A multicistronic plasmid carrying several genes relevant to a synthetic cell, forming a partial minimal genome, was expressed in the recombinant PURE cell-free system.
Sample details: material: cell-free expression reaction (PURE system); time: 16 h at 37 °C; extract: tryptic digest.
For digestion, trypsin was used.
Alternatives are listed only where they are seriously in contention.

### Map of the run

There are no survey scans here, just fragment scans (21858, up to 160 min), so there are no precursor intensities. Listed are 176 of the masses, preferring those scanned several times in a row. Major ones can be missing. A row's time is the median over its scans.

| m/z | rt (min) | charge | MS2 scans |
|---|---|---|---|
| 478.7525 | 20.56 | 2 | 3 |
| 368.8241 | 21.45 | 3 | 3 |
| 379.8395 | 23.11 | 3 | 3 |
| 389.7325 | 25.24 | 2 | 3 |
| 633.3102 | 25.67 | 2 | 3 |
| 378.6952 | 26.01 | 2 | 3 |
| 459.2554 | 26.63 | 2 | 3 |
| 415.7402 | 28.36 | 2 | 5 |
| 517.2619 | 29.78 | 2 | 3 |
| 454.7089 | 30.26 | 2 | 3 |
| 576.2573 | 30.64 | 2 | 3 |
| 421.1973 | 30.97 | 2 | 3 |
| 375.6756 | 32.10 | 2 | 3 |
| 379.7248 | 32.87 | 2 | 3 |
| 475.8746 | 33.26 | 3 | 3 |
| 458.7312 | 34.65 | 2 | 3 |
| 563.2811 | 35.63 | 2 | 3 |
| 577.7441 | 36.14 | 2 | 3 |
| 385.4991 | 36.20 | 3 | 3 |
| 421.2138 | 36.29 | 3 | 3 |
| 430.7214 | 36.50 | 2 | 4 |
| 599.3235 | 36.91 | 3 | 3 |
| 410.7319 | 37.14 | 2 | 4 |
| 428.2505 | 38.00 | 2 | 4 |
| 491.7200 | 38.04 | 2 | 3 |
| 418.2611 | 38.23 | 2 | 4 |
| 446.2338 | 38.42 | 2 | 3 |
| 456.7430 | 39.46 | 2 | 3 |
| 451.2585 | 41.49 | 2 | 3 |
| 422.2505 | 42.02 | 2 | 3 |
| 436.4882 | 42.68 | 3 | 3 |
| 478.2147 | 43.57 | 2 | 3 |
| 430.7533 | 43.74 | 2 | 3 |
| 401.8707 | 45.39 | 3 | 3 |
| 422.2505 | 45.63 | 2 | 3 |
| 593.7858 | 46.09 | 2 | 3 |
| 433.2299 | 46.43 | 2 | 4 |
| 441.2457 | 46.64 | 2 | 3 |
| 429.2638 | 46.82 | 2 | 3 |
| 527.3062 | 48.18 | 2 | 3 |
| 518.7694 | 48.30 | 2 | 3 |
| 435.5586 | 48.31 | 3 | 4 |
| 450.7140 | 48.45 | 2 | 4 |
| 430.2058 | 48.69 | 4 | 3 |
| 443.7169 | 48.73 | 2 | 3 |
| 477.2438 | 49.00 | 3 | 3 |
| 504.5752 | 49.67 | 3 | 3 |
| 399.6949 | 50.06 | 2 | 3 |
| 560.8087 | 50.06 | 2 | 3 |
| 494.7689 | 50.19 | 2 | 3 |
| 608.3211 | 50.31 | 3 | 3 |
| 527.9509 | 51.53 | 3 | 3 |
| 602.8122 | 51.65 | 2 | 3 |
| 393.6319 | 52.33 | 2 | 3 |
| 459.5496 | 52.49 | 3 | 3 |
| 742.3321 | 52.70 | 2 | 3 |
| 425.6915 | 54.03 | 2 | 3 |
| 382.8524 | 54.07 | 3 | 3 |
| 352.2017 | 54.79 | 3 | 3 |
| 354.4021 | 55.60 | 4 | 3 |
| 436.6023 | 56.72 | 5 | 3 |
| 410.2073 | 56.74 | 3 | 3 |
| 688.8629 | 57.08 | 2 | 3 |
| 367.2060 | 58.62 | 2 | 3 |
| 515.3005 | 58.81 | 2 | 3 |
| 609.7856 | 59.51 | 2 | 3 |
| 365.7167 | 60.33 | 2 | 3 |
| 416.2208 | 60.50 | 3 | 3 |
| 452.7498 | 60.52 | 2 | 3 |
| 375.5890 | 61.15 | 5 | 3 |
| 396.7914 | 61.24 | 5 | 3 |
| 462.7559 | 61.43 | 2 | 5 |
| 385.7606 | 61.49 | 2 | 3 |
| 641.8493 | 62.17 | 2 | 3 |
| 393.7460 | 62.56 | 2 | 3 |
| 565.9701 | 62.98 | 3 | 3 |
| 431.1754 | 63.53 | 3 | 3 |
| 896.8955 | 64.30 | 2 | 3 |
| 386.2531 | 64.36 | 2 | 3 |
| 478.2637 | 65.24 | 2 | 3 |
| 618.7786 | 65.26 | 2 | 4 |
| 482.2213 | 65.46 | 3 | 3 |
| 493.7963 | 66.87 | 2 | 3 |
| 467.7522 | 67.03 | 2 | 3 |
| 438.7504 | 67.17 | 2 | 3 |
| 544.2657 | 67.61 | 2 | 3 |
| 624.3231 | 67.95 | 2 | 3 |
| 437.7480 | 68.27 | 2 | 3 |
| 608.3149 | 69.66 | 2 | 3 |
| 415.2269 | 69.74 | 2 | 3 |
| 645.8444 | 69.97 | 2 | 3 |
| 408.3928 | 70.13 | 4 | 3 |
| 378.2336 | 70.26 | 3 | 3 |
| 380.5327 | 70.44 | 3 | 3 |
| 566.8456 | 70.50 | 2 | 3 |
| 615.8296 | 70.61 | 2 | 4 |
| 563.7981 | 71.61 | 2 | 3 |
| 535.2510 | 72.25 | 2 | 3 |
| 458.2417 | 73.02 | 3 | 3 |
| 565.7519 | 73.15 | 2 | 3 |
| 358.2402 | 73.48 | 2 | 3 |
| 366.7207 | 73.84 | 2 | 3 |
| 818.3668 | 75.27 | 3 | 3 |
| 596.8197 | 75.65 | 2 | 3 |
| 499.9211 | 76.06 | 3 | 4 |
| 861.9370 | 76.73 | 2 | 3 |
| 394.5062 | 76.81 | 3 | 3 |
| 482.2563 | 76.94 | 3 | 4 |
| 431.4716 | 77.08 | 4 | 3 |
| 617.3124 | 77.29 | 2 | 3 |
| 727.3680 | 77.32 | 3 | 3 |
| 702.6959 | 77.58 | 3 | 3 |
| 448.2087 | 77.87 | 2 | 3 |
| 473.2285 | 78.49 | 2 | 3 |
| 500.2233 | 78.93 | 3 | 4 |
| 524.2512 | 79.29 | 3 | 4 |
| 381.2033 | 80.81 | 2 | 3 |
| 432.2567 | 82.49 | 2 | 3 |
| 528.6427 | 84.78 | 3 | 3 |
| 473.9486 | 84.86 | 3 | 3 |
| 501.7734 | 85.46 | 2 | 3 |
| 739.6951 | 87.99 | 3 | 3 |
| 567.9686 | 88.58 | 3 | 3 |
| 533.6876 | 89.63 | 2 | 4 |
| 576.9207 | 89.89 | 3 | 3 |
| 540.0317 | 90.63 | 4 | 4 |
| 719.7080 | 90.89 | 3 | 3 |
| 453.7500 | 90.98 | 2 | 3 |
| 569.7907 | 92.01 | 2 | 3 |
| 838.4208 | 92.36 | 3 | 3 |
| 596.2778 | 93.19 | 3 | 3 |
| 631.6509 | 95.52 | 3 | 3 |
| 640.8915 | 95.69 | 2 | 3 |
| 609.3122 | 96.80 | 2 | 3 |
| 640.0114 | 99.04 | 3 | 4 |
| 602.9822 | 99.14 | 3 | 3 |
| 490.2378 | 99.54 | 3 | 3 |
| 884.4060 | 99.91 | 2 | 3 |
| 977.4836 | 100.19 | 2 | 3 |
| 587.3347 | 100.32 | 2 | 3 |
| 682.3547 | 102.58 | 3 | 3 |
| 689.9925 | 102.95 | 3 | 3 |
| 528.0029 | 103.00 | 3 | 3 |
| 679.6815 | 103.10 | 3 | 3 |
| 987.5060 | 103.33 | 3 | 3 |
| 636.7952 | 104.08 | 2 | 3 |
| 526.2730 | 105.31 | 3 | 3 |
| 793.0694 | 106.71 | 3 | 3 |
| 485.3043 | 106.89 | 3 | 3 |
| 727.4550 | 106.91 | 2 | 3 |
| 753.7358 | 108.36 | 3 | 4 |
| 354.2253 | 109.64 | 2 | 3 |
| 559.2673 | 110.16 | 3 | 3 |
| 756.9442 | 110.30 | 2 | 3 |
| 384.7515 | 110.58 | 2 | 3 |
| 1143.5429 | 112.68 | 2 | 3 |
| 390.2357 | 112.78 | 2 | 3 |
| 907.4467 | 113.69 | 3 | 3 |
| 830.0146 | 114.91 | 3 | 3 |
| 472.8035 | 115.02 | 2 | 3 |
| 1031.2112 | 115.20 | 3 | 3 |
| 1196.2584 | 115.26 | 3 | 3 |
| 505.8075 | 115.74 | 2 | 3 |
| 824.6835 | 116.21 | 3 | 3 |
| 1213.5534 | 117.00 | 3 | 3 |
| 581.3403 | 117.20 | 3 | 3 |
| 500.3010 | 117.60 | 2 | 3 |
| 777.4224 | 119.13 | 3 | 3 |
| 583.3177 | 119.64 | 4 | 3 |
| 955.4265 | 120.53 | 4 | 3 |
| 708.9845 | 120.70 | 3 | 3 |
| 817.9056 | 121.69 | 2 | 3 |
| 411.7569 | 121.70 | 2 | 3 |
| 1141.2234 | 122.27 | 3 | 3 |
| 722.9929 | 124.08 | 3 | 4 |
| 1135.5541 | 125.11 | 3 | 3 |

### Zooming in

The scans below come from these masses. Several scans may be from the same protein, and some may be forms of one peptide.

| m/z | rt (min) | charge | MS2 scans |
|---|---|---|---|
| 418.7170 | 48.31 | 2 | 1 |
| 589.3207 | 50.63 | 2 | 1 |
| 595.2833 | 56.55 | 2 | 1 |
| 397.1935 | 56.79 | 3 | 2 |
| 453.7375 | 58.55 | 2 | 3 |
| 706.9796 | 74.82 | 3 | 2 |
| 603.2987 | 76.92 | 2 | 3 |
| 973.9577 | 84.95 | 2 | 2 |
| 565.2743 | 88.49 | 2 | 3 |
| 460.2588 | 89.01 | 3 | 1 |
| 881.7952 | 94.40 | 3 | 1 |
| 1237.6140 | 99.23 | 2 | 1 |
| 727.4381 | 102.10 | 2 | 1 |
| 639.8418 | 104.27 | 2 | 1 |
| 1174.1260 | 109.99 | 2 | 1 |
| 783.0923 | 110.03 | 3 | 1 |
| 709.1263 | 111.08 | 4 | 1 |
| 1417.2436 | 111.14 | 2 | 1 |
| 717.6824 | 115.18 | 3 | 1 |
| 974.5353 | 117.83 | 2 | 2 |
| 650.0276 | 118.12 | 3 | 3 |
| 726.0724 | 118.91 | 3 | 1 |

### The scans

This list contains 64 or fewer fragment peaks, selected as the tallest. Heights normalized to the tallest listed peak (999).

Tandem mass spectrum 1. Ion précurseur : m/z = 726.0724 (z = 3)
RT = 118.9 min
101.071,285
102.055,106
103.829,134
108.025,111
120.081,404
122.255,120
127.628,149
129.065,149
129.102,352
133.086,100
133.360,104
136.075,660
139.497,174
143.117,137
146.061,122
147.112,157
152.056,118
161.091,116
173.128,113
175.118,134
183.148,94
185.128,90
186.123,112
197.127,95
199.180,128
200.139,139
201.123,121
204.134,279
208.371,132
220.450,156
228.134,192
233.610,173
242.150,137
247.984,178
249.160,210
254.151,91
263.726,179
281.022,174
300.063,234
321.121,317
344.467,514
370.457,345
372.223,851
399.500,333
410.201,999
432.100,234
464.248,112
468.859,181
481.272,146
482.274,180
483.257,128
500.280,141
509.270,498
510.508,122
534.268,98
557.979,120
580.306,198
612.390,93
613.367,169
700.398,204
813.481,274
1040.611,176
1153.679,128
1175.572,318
Ions assigned: 147.112 (y1 +K); 204.134 (y2 +G); 372.223 (y4 +PA); 500.280 (y5 +Q); 613.367 (y6 +L); 700.398 (y7 +S); 813.481 (y8 +L); 1040.611 (y10 +NL); 1153.679 (y11 +L); 410.201 (b4); 509.270 (b5 +V); 580.306 (b6 +A); 129.102 (y1-H2O); 186.123 (y2-H2O); 483.257 (y5-NH3); 254.151 (a3); 481.272 (a5); 101.071 (immonium Q)
Best hit: (pyro)-QGIQVATGDGILNLLSLQPAGK
P(correct): 0.99
From: Methionyl-tRNA formyltransferase (fmt, P23882, Escherichia coli)

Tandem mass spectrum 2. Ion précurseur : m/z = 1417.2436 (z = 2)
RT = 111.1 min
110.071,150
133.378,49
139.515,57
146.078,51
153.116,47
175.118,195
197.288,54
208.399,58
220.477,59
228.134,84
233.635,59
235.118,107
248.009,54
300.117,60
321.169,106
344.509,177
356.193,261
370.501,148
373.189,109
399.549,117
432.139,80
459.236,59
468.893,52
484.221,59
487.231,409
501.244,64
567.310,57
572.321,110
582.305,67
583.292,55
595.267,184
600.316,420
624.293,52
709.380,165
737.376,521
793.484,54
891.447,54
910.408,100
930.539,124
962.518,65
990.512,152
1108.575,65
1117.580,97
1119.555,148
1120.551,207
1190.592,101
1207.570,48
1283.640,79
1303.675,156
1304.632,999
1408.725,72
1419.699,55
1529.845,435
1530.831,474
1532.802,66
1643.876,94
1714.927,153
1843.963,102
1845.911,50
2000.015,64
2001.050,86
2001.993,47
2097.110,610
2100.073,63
Ions assigned: 175.118 (y1 +R); 595.267 (y5); 910.408 (y8 +SVE); 1120.551 (y10 +PI); 1207.570 (y11 +S); 1304.632 (y12 +P); 1643.876 (y15 +LLL); 1714.927 (y16 +A); 1843.963 (y17 +E); 2097.110 (y20 +PGV); 1117.580 (y21^2 +H); 228.134 (b2 +VQ); 356.193 (b3 +Q); 487.231 (b4 +M); 600.316 (b5 +I); 737.376 (b6 +H); 891.447 (b8 +PG); 990.512 (b9 +V); 1119.555 (b10 +E); 1190.592 (b11 +A); 1303.675 (b12 +L); 1529.845 (b14 +LL); 1108.575 (y21-H2O^2); 582.305 (b5-H2O); 583.292 (b5-NH3); 459.236 (a4); 572.321 (a5); 709.380 (a6); 962.518 (a9); 1408.725 (parent-NH3^2); 235.118 (internal-HP); 373.189 (internal-QMI); 501.244 (internal-QQMI); 567.310 (internal-PGVEAL); 110.071 (immonium H)
Best hit: VQQMIHPGVEALLLPSPISVEMSAMR
P(correct): 0.99
From: Phenylalanine--tRNA ligase beta subunit (pheT, P07395, Escherichia coli)

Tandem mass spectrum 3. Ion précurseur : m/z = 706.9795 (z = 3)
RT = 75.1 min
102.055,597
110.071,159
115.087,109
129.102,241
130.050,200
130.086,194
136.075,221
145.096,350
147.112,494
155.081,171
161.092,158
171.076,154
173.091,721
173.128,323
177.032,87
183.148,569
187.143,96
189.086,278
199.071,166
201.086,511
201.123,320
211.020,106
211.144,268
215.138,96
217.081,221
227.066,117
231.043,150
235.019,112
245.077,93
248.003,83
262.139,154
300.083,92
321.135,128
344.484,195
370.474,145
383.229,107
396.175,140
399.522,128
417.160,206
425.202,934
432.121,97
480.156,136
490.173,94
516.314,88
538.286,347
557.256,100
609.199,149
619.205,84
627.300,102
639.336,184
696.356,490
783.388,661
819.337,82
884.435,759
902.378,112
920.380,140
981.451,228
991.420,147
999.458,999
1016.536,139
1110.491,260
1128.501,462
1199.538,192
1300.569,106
Ions assigned: 147.112 (y1 +K); 262.139 (y2 +D); 425.202 (y3 +Y); 538.286 (y4 +L); 639.336 (y5 +T); 696.356 (y6 +G); 783.388 (y7 +S); 884.435 (y8 +T); 999.458 (y9 +D); 1128.501 (y10 +E); 1199.538 (y11 +A); 201.123 (b2 +LS); 609.199 (b3 +C(gsh)); 819.337 (b5 +PI); 920.380 (b6 +T); 991.420 (b7 +A); 129.102 (y1-H2O); 130.086 (y1-NH3); 981.451 (y9-H2O); 1110.491 (y10-H2O); 902.378 (b6-H2O); 173.128 (a2); 145.096 (internal-TA-CO); 155.081 (internal-TA-H2O); 161.092 (internal-TS-CO); 171.076 (internal-TS-H2O); 173.091 (internal-TA); 183.148 (internal-PI-CO); 187.143 (internal-IT-CO); 189.086 (internal-TS); 199.071 (internal-DT-H2O); 201.086 (internal-AE); 211.144 (internal-PI); 215.138 (internal-IT); 217.081 (internal-DT); 227.066 (internal-ED-H2O); 245.077 (internal-ED); 383.229 (internal-PITA); 417.160 (internal-TAED); 627.300 (internal-PITAED); 102.055 (immonium E); 136.075 (immonium Y)
Best hit: LSC(gsh)PITAEDTSGTLYDK
P(correct): 0.90
From: Methionyl-tRNA formyltransferase (fmt, P23882, Escherichia coli)

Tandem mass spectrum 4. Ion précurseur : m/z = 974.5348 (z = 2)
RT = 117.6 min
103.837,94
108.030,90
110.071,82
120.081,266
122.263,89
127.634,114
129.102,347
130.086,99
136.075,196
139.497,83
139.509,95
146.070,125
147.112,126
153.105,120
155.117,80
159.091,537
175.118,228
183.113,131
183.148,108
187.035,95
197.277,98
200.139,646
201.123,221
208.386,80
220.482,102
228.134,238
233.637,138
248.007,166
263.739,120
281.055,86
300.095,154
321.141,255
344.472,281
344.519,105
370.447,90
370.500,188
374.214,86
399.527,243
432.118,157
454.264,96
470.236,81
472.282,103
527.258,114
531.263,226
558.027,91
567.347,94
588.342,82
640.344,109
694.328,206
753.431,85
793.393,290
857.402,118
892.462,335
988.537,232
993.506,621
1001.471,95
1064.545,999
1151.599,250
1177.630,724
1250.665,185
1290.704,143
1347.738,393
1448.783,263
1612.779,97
Ions assigned: 175.118 (y1 +R); 531.263 (y4 +NQN); 694.328 (y5 +Y); 793.393 (y6 +V); 892.462 (y7 +V); 993.506 (y8 +T); 1064.545 (y9 +A); 1177.630 (y10 +L); 1290.704 (y11 +L); 1347.738 (y12 +G); 1448.783 (y13 +T); 201.123 (b2 +LS); 183.113 (b2-H2O); 640.344 (b6-H2O); 753.431 (b7-H2O); 136.075 (immonium Y); 159.091 (immonium W)
Best hit: LSLWTGLLATVVYNQNR
P(correct): 0.99
From: Phenylalanine--tRNA ligase beta subunit (pheT, P07395, Escherichia coli)

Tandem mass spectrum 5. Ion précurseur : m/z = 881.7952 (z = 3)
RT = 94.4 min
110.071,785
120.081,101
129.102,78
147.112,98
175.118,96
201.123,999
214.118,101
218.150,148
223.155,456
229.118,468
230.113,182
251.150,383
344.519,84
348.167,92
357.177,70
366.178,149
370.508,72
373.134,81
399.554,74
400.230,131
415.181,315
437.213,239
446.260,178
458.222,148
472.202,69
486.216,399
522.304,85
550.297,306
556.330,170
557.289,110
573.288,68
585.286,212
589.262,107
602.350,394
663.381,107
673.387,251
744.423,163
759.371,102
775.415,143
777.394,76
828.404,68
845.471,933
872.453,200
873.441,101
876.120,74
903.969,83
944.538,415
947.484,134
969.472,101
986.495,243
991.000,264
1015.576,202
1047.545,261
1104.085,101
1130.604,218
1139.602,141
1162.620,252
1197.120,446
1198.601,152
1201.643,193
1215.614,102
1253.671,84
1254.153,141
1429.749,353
Ions assigned: 175.118 (y1 +R); 400.230 (y4 +PAG); 556.330 (y5 +R); 903.969 (y17^2); 947.484 (y18^2 +S); 991.000 (y19^2 +S); 1047.545 (y20^2 +L); 1104.085 (y21^2 +L); 1139.602 (y22^2 +A); 1197.120 (y23^2 +D); 251.150 (b2 +HL); 366.178 (b3 +D); 437.213 (b4 +A); 550.297 (b5 +L); 663.381 (b6 +L); 573.288 (b11^2); 1130.604 (y22-H2O^2); 348.167 (b3-H2O); 223.155 (a2); 522.304 (a5); 876.120 (parent-NH3^3); 110.071 (immonium H); 120.081 (immonium F)
Best hit: HLDALLSSGHNVVGVFTQPDRPAGR
P(correct): 0.99
From: Methionyl-tRNA formyltransferase (fmt, P23882, Escherichia coli)

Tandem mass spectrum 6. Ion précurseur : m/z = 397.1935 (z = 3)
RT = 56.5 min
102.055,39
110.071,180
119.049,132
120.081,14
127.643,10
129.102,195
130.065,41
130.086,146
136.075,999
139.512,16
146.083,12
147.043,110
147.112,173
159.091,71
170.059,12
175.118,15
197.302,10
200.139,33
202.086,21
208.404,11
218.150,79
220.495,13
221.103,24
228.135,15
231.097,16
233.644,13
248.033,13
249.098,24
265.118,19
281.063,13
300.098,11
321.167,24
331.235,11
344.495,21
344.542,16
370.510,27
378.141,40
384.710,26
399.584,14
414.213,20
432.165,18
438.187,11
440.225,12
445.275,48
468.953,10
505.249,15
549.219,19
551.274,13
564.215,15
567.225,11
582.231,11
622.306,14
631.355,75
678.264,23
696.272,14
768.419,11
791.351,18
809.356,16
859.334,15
Ions assigned: 147.112 (y1 +K); 218.150 (y2 +A); 331.235 (y3 +L); 445.275 (y4 +N); 631.355 (y5 +W); 768.419 (y6 +H); 384.710 (y6^2); 859.334 (b6); 129.102 (y1-H2O); 130.086 (y1-NH3); 200.139 (y2-H2O); 440.225 (y7-H2O^2); 265.118 (a2); 228.135 (internal-NL); 414.213 (internal-WNL); 438.187 (internal-HWN); 551.274 (internal-HWNL); 582.231 (internal-EEHW); 102.055 (immonium E); 110.071 (immonium H); 136.075 (immonium Y); 159.091 (immonium W)
Best hit: YEEHWNLAK
P(correct): 0.99
From: Phenylalanine--tRNA ligase beta subunit (pheT, P07395, Escherichia coli)

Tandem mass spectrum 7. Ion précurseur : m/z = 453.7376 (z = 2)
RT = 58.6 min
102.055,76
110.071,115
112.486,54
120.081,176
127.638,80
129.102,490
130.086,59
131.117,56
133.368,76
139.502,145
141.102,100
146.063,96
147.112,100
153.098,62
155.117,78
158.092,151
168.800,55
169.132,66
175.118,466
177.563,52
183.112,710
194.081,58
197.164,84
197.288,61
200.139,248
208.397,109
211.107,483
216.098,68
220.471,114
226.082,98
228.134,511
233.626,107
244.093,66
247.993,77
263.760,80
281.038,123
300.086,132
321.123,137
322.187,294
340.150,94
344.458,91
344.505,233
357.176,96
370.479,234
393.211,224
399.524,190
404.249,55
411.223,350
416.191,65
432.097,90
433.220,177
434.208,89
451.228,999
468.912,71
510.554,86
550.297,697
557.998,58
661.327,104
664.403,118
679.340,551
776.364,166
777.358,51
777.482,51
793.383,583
Ions assigned: 175.118 (y1 +R); 322.187 (y2 +F); 451.228 (y3 +E); 550.297 (y4 +V); 679.340 (y5 +E); 793.383 (y6 +N); 228.134 (b2 +LN); 357.176 (b3 +E); 158.092 (y1-NH3); 433.220 (y3-H2O); 661.327 (y5-H2O); 211.107 (b2-NH3); 340.150 (b3-NH3); 200.139 (a2); 216.098 (internal-NE-CO); 226.082 (internal-NE-H2O); 244.093 (internal-NE); 102.055 (immonium E); 120.081 (immonium F)
Best hit: LNEVEFR
P(correct): 0.99
From: Phenylalanine--tRNA ligase beta subunit (pheT, P07395, Escherichia coli)

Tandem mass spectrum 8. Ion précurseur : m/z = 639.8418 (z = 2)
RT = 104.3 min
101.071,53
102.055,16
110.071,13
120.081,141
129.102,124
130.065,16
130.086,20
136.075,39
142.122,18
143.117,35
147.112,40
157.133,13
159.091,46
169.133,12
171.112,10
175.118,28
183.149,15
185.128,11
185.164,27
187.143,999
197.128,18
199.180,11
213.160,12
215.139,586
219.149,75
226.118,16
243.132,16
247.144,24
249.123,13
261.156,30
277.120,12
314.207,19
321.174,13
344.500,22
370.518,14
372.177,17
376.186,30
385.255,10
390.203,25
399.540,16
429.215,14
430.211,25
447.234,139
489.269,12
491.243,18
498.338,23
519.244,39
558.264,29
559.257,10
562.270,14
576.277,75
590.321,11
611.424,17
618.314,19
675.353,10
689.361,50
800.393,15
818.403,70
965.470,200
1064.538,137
Ions assigned: 147.112 (y1 +K); 261.156 (y2 +N); 447.234 (y3 +W); 576.277 (y4 +E); 689.361 (y5 +L); 818.403 (y6 +E); 965.470 (y7 +F); 1064.538 (y8 +V); 215.139 (b2 +TL); 314.207 (b3 +V); 590.321 (b5 +FE); 129.102 (y1-H2O); 130.086 (y1-NH3); 430.211 (y3-NH3); 558.264 (y4-H2O); 800.393 (y6-H2O); 197.128 (b2-H2O); 187.143 (a2); 185.164 (internal-LV-CO); 213.160 (internal-LV); 219.149 (internal-VF-CO); 243.132 (internal-EL); 247.144 (internal-VF); 249.123 (internal-FE-CO); 277.120 (internal-FE); 372.177 (internal-ELE); 376.186 (internal-VFE); 390.203 (internal-FEL); 429.215 (internal-LEW); 489.269 (internal-LVFE); 519.244 (internal-FELE); 102.055 (immonium E); 120.081 (immonium F); 159.091 (immonium W)
Best hit: TLVFELEWNK
P(correct): 0.99
From: Phenylalanine--tRNA ligase beta subunit (pheT, P07395, Escherichia coli)

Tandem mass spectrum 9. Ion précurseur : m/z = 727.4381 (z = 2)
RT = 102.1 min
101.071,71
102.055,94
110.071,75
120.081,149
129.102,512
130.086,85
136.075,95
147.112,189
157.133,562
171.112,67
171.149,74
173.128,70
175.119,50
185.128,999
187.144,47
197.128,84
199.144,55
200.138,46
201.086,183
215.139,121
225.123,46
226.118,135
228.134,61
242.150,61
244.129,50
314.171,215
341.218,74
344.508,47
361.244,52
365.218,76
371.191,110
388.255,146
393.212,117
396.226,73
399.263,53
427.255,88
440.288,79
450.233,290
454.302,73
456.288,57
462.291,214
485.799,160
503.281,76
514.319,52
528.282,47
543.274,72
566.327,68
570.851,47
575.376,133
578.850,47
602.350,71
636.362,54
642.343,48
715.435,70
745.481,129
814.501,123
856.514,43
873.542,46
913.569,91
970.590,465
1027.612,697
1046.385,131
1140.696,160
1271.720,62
Ions assigned: 147.112 (y1 +K); 361.244 (y3 +TL); 462.291 (y4 +T); 575.376 (y5 +I); 745.481 (y7 +GL); 873.542 (y8 +Q); 970.590 (y9 +P); 485.799 (y9^2); 1027.612 (y10 +G); 1140.696 (y11 +L); 570.851 (y11^2); 185.128 (b2 +LA); 314.171 (b3 +E); 427.255 (b4 +L); 129.102 (y1-H2O); 130.086 (y1-NH3); 856.514 (y8-NH3); 157.133 (a2); 171.112 (internal-LG); 187.144 (internal-IT-CO); 197.128 (internal-IT-H2O); 201.086 (internal-AE); 215.139 (internal-IT); 226.118 (internal-PQ); 371.191 (internal-AELG); 396.226 (internal-LGPQ); 101.071 (immonium Q); 102.055 (immonium E)
Best hit: LAELGPQGLITTLK
P(correct): 0.99
From: Methionyl-tRNA formyltransferase (fmt, P23882, Escherichia coli)

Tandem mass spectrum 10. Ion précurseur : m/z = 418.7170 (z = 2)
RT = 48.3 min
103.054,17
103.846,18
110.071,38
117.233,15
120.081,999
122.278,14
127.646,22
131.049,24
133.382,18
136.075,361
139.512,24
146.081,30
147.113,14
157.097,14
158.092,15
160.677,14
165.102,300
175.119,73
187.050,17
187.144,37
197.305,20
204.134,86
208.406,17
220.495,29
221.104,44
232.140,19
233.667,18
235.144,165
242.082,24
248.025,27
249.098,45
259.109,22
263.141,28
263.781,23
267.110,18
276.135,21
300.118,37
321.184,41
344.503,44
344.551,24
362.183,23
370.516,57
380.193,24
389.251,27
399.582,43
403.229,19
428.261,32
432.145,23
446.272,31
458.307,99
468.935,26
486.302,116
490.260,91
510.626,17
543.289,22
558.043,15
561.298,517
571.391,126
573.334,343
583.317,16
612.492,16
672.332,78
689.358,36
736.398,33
Ions assigned: 403.229 (y3 +LRD); 490.260 (y4 +S); 561.298 (y5 +A); 689.358 (y6 +Q); 276.135 (b2 +FQ); 543.289 (y5-H2O); 672.332 (y6-NH3); 259.109 (b2-NH3); 428.261 (internal-ASLR); 120.081 (immonium F)
Best hit: FQASLRD
P(correct): 0.95
From: Phenylalanine--tRNA ligase beta subunit (pheT, P07395, Escherichia coli)

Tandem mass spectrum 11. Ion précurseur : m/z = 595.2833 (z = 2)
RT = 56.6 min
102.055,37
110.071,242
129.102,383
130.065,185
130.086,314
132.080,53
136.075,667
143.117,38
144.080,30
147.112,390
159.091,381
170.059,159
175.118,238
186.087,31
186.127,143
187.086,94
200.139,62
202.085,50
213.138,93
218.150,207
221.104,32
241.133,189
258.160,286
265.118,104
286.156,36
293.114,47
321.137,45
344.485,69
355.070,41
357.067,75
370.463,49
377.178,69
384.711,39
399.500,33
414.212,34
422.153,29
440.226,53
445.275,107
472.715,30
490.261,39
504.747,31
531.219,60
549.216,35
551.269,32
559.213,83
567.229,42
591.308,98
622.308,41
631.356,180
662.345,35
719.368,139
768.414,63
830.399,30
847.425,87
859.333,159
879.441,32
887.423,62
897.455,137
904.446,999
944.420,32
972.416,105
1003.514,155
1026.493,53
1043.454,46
Same neutral mass as scan 6, at another charge and at about the same time. Shared peaks include scan 6's b6, y1, y2, y4, y5, y6 and y6^2.
Ions assigned: 147.112 (y1 +K); 218.150 (y2 +A); 445.275 (y4 +NL); 631.356 (y5 +W); 768.414 (y6 +H); 384.711 (y6^2); 897.455 (y7 +E); 1026.493 (y8 +E); 293.114 (b2 +YE); 422.153 (b3 +E); 559.213 (b4 +H); 859.333 (b6 +WN); 972.416 (b7 +L); 1043.454 (b8 +A); 129.102 (y1-H2O); 130.086 (y1-NH3); 200.139 (y2-H2O); 879.441 (y7-H2O); 440.226 (y7-H2O^2); 504.747 (y8-H2O^2); 265.118 (a2); 531.219 (a4); 944.420 (a7); 414.212 (internal-WNL); 551.269 (internal-HWNL); 567.229 (internal-EHWN); 102.055 (immonium E); 110.071 (immonium H); 136.075 (immonium Y); 159.091 (immonium W)
Best hit: YEEHWNLAK
P(correct): 0.99
From: Phenylalanine--tRNA ligase beta subunit (pheT, P07395, Escherichia coli)

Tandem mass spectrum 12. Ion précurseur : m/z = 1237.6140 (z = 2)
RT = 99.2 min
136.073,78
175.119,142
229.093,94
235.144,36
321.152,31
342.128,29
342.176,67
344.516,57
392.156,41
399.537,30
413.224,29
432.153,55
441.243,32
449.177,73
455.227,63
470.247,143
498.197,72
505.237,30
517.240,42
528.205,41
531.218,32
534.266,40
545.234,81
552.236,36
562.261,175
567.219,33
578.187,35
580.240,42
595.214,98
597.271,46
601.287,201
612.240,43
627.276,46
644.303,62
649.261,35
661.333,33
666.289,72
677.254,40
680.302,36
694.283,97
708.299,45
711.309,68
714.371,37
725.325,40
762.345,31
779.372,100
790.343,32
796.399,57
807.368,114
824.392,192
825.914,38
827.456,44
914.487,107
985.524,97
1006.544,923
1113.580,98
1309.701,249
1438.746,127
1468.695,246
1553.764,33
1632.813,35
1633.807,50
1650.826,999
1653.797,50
Ions assigned: 175.119 (y1 +R); 413.224 (y3 +TH); 470.247 (y4 +G); 601.287 (y5 +M); 714.371 (y6 +I); 827.456 (y7 +L); 914.487 (y8 +S); 985.524 (y9 +A); 1113.580 (y10 +Q); 1309.701 (y12 +PV); 1438.746 (y13 +E); 1553.764 (y14 +D); 1650.826 (y15 +P); 825.914 (y15^2); 597.271 (b5); 711.309 (b6 +N); 824.392 (b7 +I); 1632.813 (y15-H2O); 1633.807 (y15-NH3); 580.240 (b5-NH3); 694.283 (b6-NH3); 807.368 (b7-NH3); 235.144 (a2); 796.399 (a7); 229.093 (internal-NN); 342.128 (internal-PDE); 342.176 (internal-NNI); 392.156 (internal-YNN); 449.177 (internal-GYNN); 498.197 (internal-YGYN); 505.237 (internal-YNNI)
Best hit: VYGYNNIPDEPVQASLIMGTHR
P(correct): 0.99
From: Phenylalanine--tRNA ligase beta subunit (pheT, P07395, Escherichia coli)

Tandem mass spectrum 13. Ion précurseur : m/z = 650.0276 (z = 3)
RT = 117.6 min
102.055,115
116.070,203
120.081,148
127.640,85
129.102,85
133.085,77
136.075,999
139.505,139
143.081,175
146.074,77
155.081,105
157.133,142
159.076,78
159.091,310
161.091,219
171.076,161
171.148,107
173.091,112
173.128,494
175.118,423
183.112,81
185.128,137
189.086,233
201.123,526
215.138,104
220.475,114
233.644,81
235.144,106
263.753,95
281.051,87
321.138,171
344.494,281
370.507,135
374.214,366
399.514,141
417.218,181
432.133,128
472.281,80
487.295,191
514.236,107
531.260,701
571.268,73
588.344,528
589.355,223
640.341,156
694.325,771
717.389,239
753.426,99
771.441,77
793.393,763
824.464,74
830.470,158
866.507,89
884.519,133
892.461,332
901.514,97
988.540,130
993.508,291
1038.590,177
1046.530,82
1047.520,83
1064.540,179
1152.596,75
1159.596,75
Same neutral mass as scan 4, in a different charge state and at about the same time. The peaks in common include that scan's b2, y1, y4, y5, y6, y7, y8 and y9.
Ions assigned: 175.118 (y1 +R); 417.218 (y3 +QN); 531.260 (y4 +N); 694.325 (y5 +Y); 793.393 (y6 +V); 892.461 (y7 +V); 993.508 (y8 +T); 1064.540 (y9 +A); 201.123 (b2 +LS); 771.441 (b7); 884.519 (b8 +L); 514.236 (y4-NH3); 1046.530 (y9-H2O); 1047.520 (y9-NH3); 183.112 (b2-H2O); 640.341 (b6-H2O); 753.426 (b7-H2O); 866.507 (b8-H2O); 1038.590 (b10-H2O); 173.128 (a2); 155.081 (internal-AT-H2O); 157.133 (internal-LA-CO); 159.076 (internal-TG); 173.091 (internal-AT); 185.128 (internal-LA); 136.075 (immonium Y); 159.091 (immonium W)
Best hit: LSLWTGLLATVVYNQNR
P(correct): 0.99
From: Phenylalanine--tRNA ligase beta subunit (pheT, P07395, Escherichia coli)

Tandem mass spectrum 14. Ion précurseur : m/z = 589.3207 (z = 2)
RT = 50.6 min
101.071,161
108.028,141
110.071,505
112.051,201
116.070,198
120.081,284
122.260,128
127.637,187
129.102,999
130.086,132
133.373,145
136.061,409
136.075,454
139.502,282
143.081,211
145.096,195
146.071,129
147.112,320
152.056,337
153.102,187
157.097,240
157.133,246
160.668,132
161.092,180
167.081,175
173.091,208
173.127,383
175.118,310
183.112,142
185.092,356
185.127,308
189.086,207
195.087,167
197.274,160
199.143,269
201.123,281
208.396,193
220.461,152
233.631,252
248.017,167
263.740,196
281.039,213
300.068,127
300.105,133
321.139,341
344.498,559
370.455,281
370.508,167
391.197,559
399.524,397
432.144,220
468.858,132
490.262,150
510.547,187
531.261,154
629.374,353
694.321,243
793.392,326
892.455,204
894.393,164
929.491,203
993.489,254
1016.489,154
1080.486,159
Relative to scan 4, the neutral mass is about 770.43 Da lighter. Recurring here: scan 4's y1, y4, y5, y6 and y7.
Ions assigned: 175.118 (y1 +R); 531.261 (y4 +NQN); 694.321 (y5 +Y); 793.392 (y6 +V); 892.455 (y7 +V); 185.127 (b2 +LA); 157.133 (a2); 101.071 (immonium Q); 136.075 (immonium Y)
Best hit: LATVVYNQNR
P(correct): 0.90
From: Phenylalanine--tRNA ligase beta subunit (pheT, P07395, Escherichia coli)

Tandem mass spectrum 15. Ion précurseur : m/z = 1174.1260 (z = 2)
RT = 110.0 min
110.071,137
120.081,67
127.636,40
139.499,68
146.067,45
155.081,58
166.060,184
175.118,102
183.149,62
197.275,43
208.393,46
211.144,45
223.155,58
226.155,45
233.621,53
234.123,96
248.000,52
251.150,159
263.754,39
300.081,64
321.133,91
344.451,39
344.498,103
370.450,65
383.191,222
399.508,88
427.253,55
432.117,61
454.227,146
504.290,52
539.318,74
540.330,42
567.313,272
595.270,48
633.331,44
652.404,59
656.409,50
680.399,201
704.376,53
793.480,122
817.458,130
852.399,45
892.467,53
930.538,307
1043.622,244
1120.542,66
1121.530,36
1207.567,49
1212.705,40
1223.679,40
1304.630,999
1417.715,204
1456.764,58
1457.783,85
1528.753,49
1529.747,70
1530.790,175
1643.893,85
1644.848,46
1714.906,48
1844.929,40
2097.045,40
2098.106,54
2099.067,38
Against scan 2, the neutral mass is about 486.24 Da lighter. Recurring here: that scan's y1, y5, y10, y11, y12, y15 and y16. Shifted by that mass: that scan's b10 to 633.331 (b6 here), b12 to 817.458 (b8 here), b14 to 1043.622 (b10 here).
Ions assigned: 175.118 (y1 +R); 595.270 (y5); 1120.542 (y10); 1207.567 (y11 +S); 1304.630 (y12 +P); 1417.715 (y13 +L); 1530.790 (y14 +L); 1643.893 (y15 +L); 1714.906 (y16 +A); 251.150 (b2 +IH); 504.290 (b5 +PGV); 633.331 (b6 +E); 704.376 (b7 +A); 817.458 (b8 +L); 930.538 (b9 +L); 1043.622 (b10 +L); 223.155 (a2); 155.081 (internal-PG); 183.149 (internal-LP-CO); 211.144 (internal-LP); 383.191 (internal-PGVE); 427.253 (internal-EALL); 454.227 (internal-PGVEA); 567.313 (internal-PGVEAL); 110.071 (immonium H)
Best hit: IHPGVEALLLPSPISVEMSAMR
P(correct): 0.99
From: Phenylalanine--tRNA ligase beta subunit (pheT, P07395, Escherichia coli)

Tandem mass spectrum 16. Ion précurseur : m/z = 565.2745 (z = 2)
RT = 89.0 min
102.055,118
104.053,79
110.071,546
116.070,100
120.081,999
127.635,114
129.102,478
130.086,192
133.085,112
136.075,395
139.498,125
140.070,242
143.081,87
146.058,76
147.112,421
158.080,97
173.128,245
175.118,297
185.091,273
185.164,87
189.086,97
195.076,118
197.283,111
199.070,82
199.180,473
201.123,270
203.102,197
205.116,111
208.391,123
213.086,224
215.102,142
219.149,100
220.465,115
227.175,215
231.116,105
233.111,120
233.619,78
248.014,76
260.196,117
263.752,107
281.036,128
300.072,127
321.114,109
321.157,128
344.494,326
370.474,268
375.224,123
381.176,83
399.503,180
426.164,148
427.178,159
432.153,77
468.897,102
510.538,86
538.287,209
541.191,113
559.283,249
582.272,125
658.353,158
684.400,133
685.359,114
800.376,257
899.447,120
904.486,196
Ions assigned: 147.112 (y1 +K); 260.196 (y2 +L); 375.224 (y3 +D); 538.287 (y4 +Y); 685.359 (y5 +F); 800.376 (y6 +D); 899.447 (y7 +V); 129.102 (y1-H2O); 130.086 (y1-NH3); 213.086 (b2-H2O); 427.178 (b4-H2O); 102.055 (a1); 203.102 (a2); 426.164 (internal-DFY); 541.191 (internal-DFYD); 120.081 (immonium F); 136.075 (immonium Y)
Best hit: ETVDFYDLK
P(correct): 0.99
From: Phenylalanine--tRNA ligase beta subunit (pheT, P07395, Escherichia coli)

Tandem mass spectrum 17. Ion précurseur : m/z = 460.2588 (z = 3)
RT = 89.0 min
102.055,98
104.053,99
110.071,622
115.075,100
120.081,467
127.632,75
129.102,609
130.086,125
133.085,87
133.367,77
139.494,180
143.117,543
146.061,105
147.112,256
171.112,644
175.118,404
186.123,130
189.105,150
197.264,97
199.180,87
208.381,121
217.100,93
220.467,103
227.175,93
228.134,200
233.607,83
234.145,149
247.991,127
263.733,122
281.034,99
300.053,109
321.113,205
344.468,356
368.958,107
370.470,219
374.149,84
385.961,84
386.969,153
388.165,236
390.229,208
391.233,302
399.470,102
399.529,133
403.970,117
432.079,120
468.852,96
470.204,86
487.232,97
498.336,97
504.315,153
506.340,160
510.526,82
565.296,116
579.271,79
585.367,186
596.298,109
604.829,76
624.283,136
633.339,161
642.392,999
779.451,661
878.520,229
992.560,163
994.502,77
Ions assigned: 175.118 (y1 +R); 498.336 (y4 +LLP); 585.367 (y5 +S); 642.392 (y6 +G); 779.451 (y7 +H); 390.229 (y7^2); 878.520 (y8 +V); 992.560 (y9 +N); 604.829 (y11^2 +CI); 633.339 (y12^2 +G); 171.112 (b2 +LG); 994.502 (b10); 143.117 (a2); 189.105 (internal-CI-CO); 199.180 (internal-LL-CO); 217.100 (internal-CI); 227.175 (internal-LL); 228.134 (internal-IN); 388.165 (internal-GCIN); 110.071 (immonium H)
Best hit: LGCINVHGSLLPR
P(correct): 0.99
From: Methionyl-tRNA formyltransferase (fmt, P23882, Escherichia coli)

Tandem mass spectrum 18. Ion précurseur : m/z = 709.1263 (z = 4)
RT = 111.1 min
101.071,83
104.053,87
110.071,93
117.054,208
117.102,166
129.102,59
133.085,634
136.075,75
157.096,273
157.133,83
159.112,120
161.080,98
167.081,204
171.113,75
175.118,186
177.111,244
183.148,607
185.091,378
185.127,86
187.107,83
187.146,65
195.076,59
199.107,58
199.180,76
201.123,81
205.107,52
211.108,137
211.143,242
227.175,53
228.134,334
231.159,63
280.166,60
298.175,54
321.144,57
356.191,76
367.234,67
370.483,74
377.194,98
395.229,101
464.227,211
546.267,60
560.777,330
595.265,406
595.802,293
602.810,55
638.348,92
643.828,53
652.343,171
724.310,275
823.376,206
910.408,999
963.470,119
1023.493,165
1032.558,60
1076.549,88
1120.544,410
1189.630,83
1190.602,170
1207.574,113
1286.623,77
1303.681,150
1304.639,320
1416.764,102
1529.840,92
Same neutral mass as scan 2, at another charge and at about the same time. Shared peaks include that scan's b12, b14, y1, y5, y8, y10, y11 and y12.
Ions assigned: 175.118 (y1 +R); 377.194 (y3 +AM); 464.227 (y4 +S); 595.265 (y5 +M); 724.310 (y6 +E); 823.376 (y7 +V); 910.408 (y8 +S); 1023.493 (y9 +I); 1120.544 (y10 +P); 560.777 (y10^2); 1207.574 (y11 +S); 1304.639 (y12 +P); 228.134 (b2 +VQ); 356.191 (b3 +Q); 1190.602 (b11); 595.802 (b11^2); 1303.681 (b12 +L); 652.343 (b12^2); 1416.764 (b13 +L); 1529.840 (b14 +L); 1286.623 (y12-H2O); 211.108 (b2-NH3); 643.828 (b12-NH3^2); 129.102 (internal-GV-CO); 157.096 (internal-GV); 157.133 (internal-AL-CO); 159.112 (internal-SV-CO); 167.081 (internal-PS-H2O); 183.148 (internal-LP-CO); 185.091 (internal-PS); 185.127 (internal-AL); 187.107 (internal-SV); 199.180 (internal-LL-CO); 201.123 (internal-IS); 211.143 (internal-LP); 227.175 (internal-LL); 280.166 (internal-LPS-H2O); 298.175 (internal-LPS); 395.229 (internal-LPSP); 101.071 (immonium Q); 104.053 (immonium M); 110.071 (immonium H)
Best hit: VQQMIHPGVEALLLPSPISVEMSAMR
P(correct): 0.99
From: Phenylalanine--tRNA ligase beta subunit (pheT, P07395, Escherichia coli)

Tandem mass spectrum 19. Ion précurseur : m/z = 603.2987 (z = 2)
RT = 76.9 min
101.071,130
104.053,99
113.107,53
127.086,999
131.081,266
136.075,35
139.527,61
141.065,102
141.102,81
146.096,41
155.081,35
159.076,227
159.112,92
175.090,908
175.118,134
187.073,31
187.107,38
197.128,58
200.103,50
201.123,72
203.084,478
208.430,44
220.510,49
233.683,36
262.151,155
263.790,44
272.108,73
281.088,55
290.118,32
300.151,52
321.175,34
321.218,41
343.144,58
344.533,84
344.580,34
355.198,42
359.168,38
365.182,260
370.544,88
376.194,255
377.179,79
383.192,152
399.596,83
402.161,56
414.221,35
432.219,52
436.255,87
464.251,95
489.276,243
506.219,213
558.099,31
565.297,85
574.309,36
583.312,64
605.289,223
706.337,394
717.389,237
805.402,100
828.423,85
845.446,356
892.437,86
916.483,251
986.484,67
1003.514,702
Ions assigned: 175.118 (y1 +R); 262.151 (y2 +S); 376.194 (y3 +N); 489.276 (y4 +L); 717.389 (y6 +DL); 845.446 (y7 +Q); 916.483 (y8 +A); 1003.514 (y9 +S); 203.084 (b2 +AM); 290.118 (b3 +S); 359.168 (y3-NH3); 828.423 (y7-NH3); 414.221 (y7-H2O^2); 986.484 (y9-NH3); 272.108 (b3-H2O); 343.144 (b4-H2O); 175.090 (a2); 131.081 (internal-SA-CO); 141.065 (internal-SA-H2O); 159.076 (internal-SA); 200.103 (internal-AQ); 402.161 (internal-SAQD); 101.071 (immonium Q); 104.053 (immonium M)
Best hit: AMSAQDLLNSR
P(correct): 0.99
From: Methionyl-tRNA formyltransferase (fmt, P23882, Escherichia coli)

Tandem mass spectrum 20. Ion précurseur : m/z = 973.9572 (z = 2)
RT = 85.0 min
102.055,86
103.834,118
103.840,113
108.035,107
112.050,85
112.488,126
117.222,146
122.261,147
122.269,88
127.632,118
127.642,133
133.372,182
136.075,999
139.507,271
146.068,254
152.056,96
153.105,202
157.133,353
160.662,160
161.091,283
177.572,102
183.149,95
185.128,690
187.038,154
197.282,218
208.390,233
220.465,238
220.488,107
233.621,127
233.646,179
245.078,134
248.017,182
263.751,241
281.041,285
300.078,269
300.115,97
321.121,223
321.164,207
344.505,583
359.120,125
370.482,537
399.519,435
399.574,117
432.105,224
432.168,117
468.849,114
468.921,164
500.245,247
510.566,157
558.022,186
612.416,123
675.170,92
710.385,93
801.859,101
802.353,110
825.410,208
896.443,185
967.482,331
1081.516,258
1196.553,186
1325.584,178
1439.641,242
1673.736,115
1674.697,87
Ions assigned: nothing assigned
Best hit: not identified

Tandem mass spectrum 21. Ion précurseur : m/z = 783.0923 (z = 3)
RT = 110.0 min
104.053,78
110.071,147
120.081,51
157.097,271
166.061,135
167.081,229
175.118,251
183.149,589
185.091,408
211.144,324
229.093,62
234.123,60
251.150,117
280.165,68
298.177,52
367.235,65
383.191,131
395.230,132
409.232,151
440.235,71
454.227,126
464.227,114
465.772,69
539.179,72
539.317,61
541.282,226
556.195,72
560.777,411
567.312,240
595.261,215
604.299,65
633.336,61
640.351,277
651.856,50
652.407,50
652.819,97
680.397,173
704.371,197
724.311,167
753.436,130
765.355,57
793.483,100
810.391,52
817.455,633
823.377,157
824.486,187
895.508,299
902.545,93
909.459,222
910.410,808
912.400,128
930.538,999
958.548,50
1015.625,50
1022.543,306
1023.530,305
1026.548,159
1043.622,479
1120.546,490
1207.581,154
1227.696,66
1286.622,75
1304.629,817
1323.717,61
Same neutral mass as scan 15, in a different charge state and at about the same time. The peaks in common include that scan's b7, b8, b9, b10, y1, y10, y11 and y12.
Ions assigned: 175.118 (y1 +R); 464.227 (y4 +SAM); 724.311 (y6 +EM); 823.377 (y7 +V); 910.410 (y8 +S); 1120.546 (y10 +PI); 560.777 (y10^2); 1207.581 (y11 +S); 604.299 (y11^2); 1304.629 (y12 +P); 652.819 (y12^2); 251.150 (b2 +IH); 633.336 (b6); 704.371 (b7 +A); 817.455 (b8 +L); 409.232 (b8^2); 930.538 (b9 +L); 465.772 (b9^2); 1043.622 (b10 +L); 1227.696 (b12 +PS); 1286.622 (y12-H2O); 902.545 (a9); 1015.625 (a10); 157.097 (internal-GV); 167.081 (internal-PS-H2O); 183.149 (internal-LP-CO); 185.091 (internal-PS); 211.144 (internal-LP); 280.165 (internal-LPS-H2O); 298.177 (internal-LPS); 383.191 (internal-PGVE); 395.230 (internal-LPSP); 454.227 (internal-PGVEA); 567.312 (internal-PGVEAL); 104.053 (immonium M); 110.071 (immonium H)
Best hit: IHPGVEALLLPSPISVEMSAMR
P(correct): 0.99
From: Phenylalanine--tRNA ligase beta subunit (pheT, P07395, Escherichia coli)

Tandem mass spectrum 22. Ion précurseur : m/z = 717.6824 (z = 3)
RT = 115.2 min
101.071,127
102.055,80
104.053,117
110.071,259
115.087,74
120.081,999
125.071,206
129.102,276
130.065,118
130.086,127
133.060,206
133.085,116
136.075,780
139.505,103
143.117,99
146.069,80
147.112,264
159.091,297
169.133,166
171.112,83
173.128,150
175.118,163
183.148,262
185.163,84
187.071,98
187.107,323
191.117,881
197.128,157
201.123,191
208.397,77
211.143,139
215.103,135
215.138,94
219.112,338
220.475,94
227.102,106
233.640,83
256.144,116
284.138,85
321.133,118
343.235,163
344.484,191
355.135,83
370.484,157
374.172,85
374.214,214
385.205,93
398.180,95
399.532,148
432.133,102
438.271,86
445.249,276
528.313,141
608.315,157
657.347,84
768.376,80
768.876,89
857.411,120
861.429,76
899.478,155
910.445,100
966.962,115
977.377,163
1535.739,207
Ions assigned: 147.112 (y1 +K); 343.235 (y3 +PV); 528.313 (y5 +GQ); 657.347 (y6 +E); 1535.739 (y13); 768.376 (y13^2); 861.429 (y14^2 +W); 966.962 (y16^2 +NP); 219.112 (b2 +AF); 129.102 (y1-H2O); 130.086 (y1-NH3); 256.144 (y5-NH3^2); 191.117 (a2); 398.180 (internal-NPW); 101.071 (immonium Q); 102.055 (immonium E); 104.053 (immonium M); 120.081 (immonium F); 159.091 (immonium W); 768.876 (y13^2 13C)
Best hit: AFNPWPMSWLEIEGQPVK with a sodium ion in place of a proton (+21.982 Da); the site is not settled
P(correct): 0.40
From: Methionyl-tRNA formyltransferase (fmt, P23882, Escherichia coli), if the peptide is right

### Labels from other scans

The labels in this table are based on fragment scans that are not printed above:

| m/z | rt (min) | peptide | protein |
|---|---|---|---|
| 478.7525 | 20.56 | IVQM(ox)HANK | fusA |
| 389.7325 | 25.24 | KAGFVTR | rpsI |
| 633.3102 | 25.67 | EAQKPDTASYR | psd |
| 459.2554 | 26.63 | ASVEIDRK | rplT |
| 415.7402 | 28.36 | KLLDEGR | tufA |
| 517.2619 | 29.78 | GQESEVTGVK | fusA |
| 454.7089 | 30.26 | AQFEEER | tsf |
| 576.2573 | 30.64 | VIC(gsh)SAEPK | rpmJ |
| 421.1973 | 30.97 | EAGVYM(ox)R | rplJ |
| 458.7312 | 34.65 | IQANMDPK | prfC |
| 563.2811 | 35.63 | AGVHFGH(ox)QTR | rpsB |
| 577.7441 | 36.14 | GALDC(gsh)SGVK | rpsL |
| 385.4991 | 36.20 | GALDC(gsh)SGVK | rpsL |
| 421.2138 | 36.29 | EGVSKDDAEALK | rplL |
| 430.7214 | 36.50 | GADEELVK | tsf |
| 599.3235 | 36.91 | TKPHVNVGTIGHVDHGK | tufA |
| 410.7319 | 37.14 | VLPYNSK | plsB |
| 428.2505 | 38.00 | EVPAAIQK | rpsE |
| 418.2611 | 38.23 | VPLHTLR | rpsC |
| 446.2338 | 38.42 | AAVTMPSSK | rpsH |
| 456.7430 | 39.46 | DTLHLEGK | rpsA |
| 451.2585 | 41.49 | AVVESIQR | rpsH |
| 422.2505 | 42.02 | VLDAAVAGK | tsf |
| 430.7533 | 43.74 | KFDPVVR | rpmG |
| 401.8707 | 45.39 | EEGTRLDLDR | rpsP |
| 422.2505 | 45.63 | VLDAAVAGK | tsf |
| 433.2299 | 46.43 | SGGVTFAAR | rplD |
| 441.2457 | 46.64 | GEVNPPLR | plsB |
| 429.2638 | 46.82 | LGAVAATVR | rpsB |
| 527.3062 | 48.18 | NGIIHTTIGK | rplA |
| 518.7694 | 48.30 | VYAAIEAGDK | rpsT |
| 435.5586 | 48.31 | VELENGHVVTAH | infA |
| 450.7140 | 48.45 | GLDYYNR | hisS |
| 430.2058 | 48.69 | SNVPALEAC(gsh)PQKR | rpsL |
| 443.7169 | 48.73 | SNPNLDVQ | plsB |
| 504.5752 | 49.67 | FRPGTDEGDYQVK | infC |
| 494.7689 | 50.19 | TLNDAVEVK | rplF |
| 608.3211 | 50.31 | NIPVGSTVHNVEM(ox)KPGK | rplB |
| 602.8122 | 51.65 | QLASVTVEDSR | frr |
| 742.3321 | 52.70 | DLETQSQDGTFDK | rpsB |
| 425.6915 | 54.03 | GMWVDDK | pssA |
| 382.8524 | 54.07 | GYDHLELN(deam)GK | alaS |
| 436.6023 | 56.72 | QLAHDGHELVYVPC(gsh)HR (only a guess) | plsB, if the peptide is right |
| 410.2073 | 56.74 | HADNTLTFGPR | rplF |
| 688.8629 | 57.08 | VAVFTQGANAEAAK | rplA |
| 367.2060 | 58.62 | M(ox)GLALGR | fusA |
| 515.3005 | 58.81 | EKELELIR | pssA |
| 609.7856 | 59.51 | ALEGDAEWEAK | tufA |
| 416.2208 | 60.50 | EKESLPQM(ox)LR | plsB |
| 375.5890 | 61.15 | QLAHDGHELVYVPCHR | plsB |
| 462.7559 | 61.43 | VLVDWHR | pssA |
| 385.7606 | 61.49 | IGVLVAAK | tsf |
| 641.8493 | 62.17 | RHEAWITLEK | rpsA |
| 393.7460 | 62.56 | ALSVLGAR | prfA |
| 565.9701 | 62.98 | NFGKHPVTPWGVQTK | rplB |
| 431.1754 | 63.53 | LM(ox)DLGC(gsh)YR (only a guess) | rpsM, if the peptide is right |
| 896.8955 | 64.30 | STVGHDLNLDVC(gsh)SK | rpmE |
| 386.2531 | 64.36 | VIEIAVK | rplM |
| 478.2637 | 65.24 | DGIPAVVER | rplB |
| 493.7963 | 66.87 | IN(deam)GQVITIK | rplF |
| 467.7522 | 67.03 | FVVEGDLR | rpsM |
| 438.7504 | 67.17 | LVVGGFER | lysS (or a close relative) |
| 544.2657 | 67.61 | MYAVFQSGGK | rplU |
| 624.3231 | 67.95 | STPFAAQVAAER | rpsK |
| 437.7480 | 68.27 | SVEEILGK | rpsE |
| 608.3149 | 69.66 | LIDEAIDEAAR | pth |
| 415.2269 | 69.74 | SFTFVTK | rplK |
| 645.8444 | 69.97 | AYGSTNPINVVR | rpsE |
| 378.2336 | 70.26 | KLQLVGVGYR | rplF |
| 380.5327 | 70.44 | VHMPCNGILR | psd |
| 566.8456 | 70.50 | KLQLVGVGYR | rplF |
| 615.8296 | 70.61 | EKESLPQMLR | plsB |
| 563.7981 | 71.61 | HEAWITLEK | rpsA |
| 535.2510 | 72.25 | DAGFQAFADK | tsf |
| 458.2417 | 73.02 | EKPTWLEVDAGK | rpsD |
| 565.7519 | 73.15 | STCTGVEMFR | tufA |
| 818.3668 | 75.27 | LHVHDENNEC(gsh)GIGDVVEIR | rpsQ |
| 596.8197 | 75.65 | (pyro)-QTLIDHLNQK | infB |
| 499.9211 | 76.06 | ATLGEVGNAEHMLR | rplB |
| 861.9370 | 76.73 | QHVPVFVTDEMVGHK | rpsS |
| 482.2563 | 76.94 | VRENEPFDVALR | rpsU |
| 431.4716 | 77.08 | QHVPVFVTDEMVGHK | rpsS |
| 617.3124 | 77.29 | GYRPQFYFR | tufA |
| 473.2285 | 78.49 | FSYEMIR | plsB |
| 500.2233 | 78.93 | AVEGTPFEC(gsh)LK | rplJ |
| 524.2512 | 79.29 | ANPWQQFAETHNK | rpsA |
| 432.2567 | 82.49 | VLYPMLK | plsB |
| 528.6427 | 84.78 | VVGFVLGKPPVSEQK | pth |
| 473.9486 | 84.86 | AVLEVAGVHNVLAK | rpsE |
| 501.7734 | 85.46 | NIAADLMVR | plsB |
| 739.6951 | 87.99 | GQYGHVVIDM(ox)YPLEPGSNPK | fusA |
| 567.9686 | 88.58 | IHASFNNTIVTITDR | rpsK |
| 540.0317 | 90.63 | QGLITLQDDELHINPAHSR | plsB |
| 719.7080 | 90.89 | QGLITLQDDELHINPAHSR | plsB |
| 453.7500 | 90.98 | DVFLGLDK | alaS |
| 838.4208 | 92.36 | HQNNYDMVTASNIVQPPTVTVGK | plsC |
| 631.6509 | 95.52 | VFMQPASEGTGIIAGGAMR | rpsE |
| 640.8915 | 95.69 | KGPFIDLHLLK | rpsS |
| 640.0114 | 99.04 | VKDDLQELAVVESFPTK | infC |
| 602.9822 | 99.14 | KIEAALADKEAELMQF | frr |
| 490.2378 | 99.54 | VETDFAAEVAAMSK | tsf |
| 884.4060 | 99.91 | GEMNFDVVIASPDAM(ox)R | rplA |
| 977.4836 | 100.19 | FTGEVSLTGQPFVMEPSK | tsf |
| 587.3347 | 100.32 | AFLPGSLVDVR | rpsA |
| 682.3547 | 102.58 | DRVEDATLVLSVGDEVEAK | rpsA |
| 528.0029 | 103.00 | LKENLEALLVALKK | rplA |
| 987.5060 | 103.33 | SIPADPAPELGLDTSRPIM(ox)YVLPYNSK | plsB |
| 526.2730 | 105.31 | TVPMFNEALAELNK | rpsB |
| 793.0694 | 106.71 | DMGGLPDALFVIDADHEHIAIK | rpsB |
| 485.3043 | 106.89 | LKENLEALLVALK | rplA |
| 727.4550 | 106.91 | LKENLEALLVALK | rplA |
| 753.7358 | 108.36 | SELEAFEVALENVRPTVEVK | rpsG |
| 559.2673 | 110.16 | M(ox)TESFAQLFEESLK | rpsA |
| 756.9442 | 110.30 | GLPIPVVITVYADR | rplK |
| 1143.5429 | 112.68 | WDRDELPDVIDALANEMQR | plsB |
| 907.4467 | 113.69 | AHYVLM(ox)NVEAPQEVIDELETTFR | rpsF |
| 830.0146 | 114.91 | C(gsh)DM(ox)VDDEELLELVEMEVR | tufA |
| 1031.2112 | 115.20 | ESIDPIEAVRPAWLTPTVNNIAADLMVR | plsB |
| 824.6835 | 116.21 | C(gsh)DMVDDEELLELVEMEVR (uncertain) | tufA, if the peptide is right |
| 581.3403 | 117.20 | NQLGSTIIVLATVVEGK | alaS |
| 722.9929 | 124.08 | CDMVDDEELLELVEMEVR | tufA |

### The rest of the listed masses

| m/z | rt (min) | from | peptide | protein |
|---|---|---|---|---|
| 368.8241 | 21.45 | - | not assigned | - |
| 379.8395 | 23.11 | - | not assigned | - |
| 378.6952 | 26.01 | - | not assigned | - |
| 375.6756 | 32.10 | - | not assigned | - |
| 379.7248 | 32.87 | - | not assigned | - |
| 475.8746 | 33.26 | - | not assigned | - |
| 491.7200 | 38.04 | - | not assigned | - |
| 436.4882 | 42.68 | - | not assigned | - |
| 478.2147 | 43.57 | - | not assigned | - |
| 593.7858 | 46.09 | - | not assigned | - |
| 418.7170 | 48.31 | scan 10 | FQASLRD | pheT |
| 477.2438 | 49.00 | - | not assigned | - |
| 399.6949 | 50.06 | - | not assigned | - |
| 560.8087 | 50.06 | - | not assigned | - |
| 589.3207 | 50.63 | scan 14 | LATVVYNQNR | pheT |
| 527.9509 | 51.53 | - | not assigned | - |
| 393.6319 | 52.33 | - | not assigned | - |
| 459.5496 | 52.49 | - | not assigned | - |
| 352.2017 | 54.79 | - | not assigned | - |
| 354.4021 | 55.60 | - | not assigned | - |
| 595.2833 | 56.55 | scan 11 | YEEHWNLAK | pheT |
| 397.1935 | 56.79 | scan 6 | YEEHWNLAK | pheT |
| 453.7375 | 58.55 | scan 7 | LNEVEFR | pheT |
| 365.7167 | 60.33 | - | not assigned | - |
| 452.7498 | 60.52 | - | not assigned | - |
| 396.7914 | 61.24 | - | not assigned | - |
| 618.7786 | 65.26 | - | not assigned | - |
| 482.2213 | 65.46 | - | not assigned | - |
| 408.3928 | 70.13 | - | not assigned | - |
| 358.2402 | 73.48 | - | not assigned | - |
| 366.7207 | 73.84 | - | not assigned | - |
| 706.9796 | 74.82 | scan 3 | LSC(gsh)PITAEDTSGTLYDK | fmt |
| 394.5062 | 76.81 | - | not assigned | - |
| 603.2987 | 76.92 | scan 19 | AMSAQDLLNSR | fmt |
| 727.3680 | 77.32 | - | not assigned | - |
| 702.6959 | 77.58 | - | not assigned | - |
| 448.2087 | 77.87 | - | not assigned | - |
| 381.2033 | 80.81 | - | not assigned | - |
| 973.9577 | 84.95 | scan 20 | not assigned | - |
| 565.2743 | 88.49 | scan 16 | ETVDFYDLK | pheT |
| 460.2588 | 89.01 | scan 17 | LGCINVHGSLLPR | fmt |
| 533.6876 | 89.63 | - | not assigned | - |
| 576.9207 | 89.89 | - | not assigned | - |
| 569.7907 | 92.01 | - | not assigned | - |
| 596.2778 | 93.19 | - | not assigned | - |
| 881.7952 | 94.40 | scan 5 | HLDALLSSGHNVVGVFTQPDRPAGR | fmt |
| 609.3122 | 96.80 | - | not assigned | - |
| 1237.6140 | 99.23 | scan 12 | VYGYNNIPDEPVQASLIMGTHR | pheT |
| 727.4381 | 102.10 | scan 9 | LAELGPQGLITTLK | fmt |
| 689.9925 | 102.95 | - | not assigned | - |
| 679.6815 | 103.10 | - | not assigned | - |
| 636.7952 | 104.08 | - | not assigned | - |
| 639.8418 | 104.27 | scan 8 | TLVFELEWNK | pheT |
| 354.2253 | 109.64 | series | likely an ethoxylated polymer, one of a series 44.026 Da apart in neutral mass | - |
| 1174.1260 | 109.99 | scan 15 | IHPGVEALLLPSPISVEMSAMR | pheT |
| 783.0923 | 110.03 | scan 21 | IHPGVEALLLPSPISVEMSAMR | pheT |
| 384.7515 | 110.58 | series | likely an ethoxylated polymer, one of a series 44.026 Da apart in neutral mass | - |
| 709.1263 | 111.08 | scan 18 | VQQMIHPGVEALLLPSPISVEMSAMR | pheT |
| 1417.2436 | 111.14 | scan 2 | VQQMIHPGVEALLLPSPISVEMSAMR | pheT |
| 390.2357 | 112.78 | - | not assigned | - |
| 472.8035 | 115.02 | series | likely an ethoxylated polymer, one of a series 44.026 Da apart in neutral mass | - |
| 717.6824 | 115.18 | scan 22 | AFNPWPMSWLEIEGQPVK + a sodium ion in place of a proton (+21.982 Da) (site open) (only a guess) | fmt, if the peptide is right |
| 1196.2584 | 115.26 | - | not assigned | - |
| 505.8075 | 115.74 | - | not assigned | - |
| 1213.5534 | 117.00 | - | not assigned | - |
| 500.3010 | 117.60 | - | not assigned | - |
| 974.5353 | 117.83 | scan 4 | LSLWTGLLATVVYNQNR | pheT |
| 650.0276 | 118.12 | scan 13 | LSLWTGLLATVVYNQNR | pheT |
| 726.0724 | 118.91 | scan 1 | (pyro)-QGIQVATGDGILNLLSLQPAGK | fmt |
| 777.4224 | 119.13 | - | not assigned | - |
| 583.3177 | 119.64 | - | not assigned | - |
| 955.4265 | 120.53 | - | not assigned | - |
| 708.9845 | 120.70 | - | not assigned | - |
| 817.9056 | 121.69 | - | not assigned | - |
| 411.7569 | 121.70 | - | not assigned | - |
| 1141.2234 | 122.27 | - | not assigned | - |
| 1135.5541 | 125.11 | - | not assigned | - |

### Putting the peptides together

- Scans 1, 3, 5, 9, 17 and 19: 6 peptides of Methionyl-tRNA formyltransferase (fmt, P23882, Escherichia coli). These scans cover residues 19-43, 105-117, 155-185, 271-292 and 294-304 of its 315 residues. Scan 22 may belong here too.
- Scans 2, 4, 6, 7, 8, 10, 11, 12, 13, 14, 15, 16, 18 and 21: 10 peptides of Phenylalanine--tRNA ligase beta subunit (pheT, P07395, Escherichia coli). These scans cover residues 468-489, 520-562, 601-618, 631-637, 679-688 and 789-795 of its 795 residues.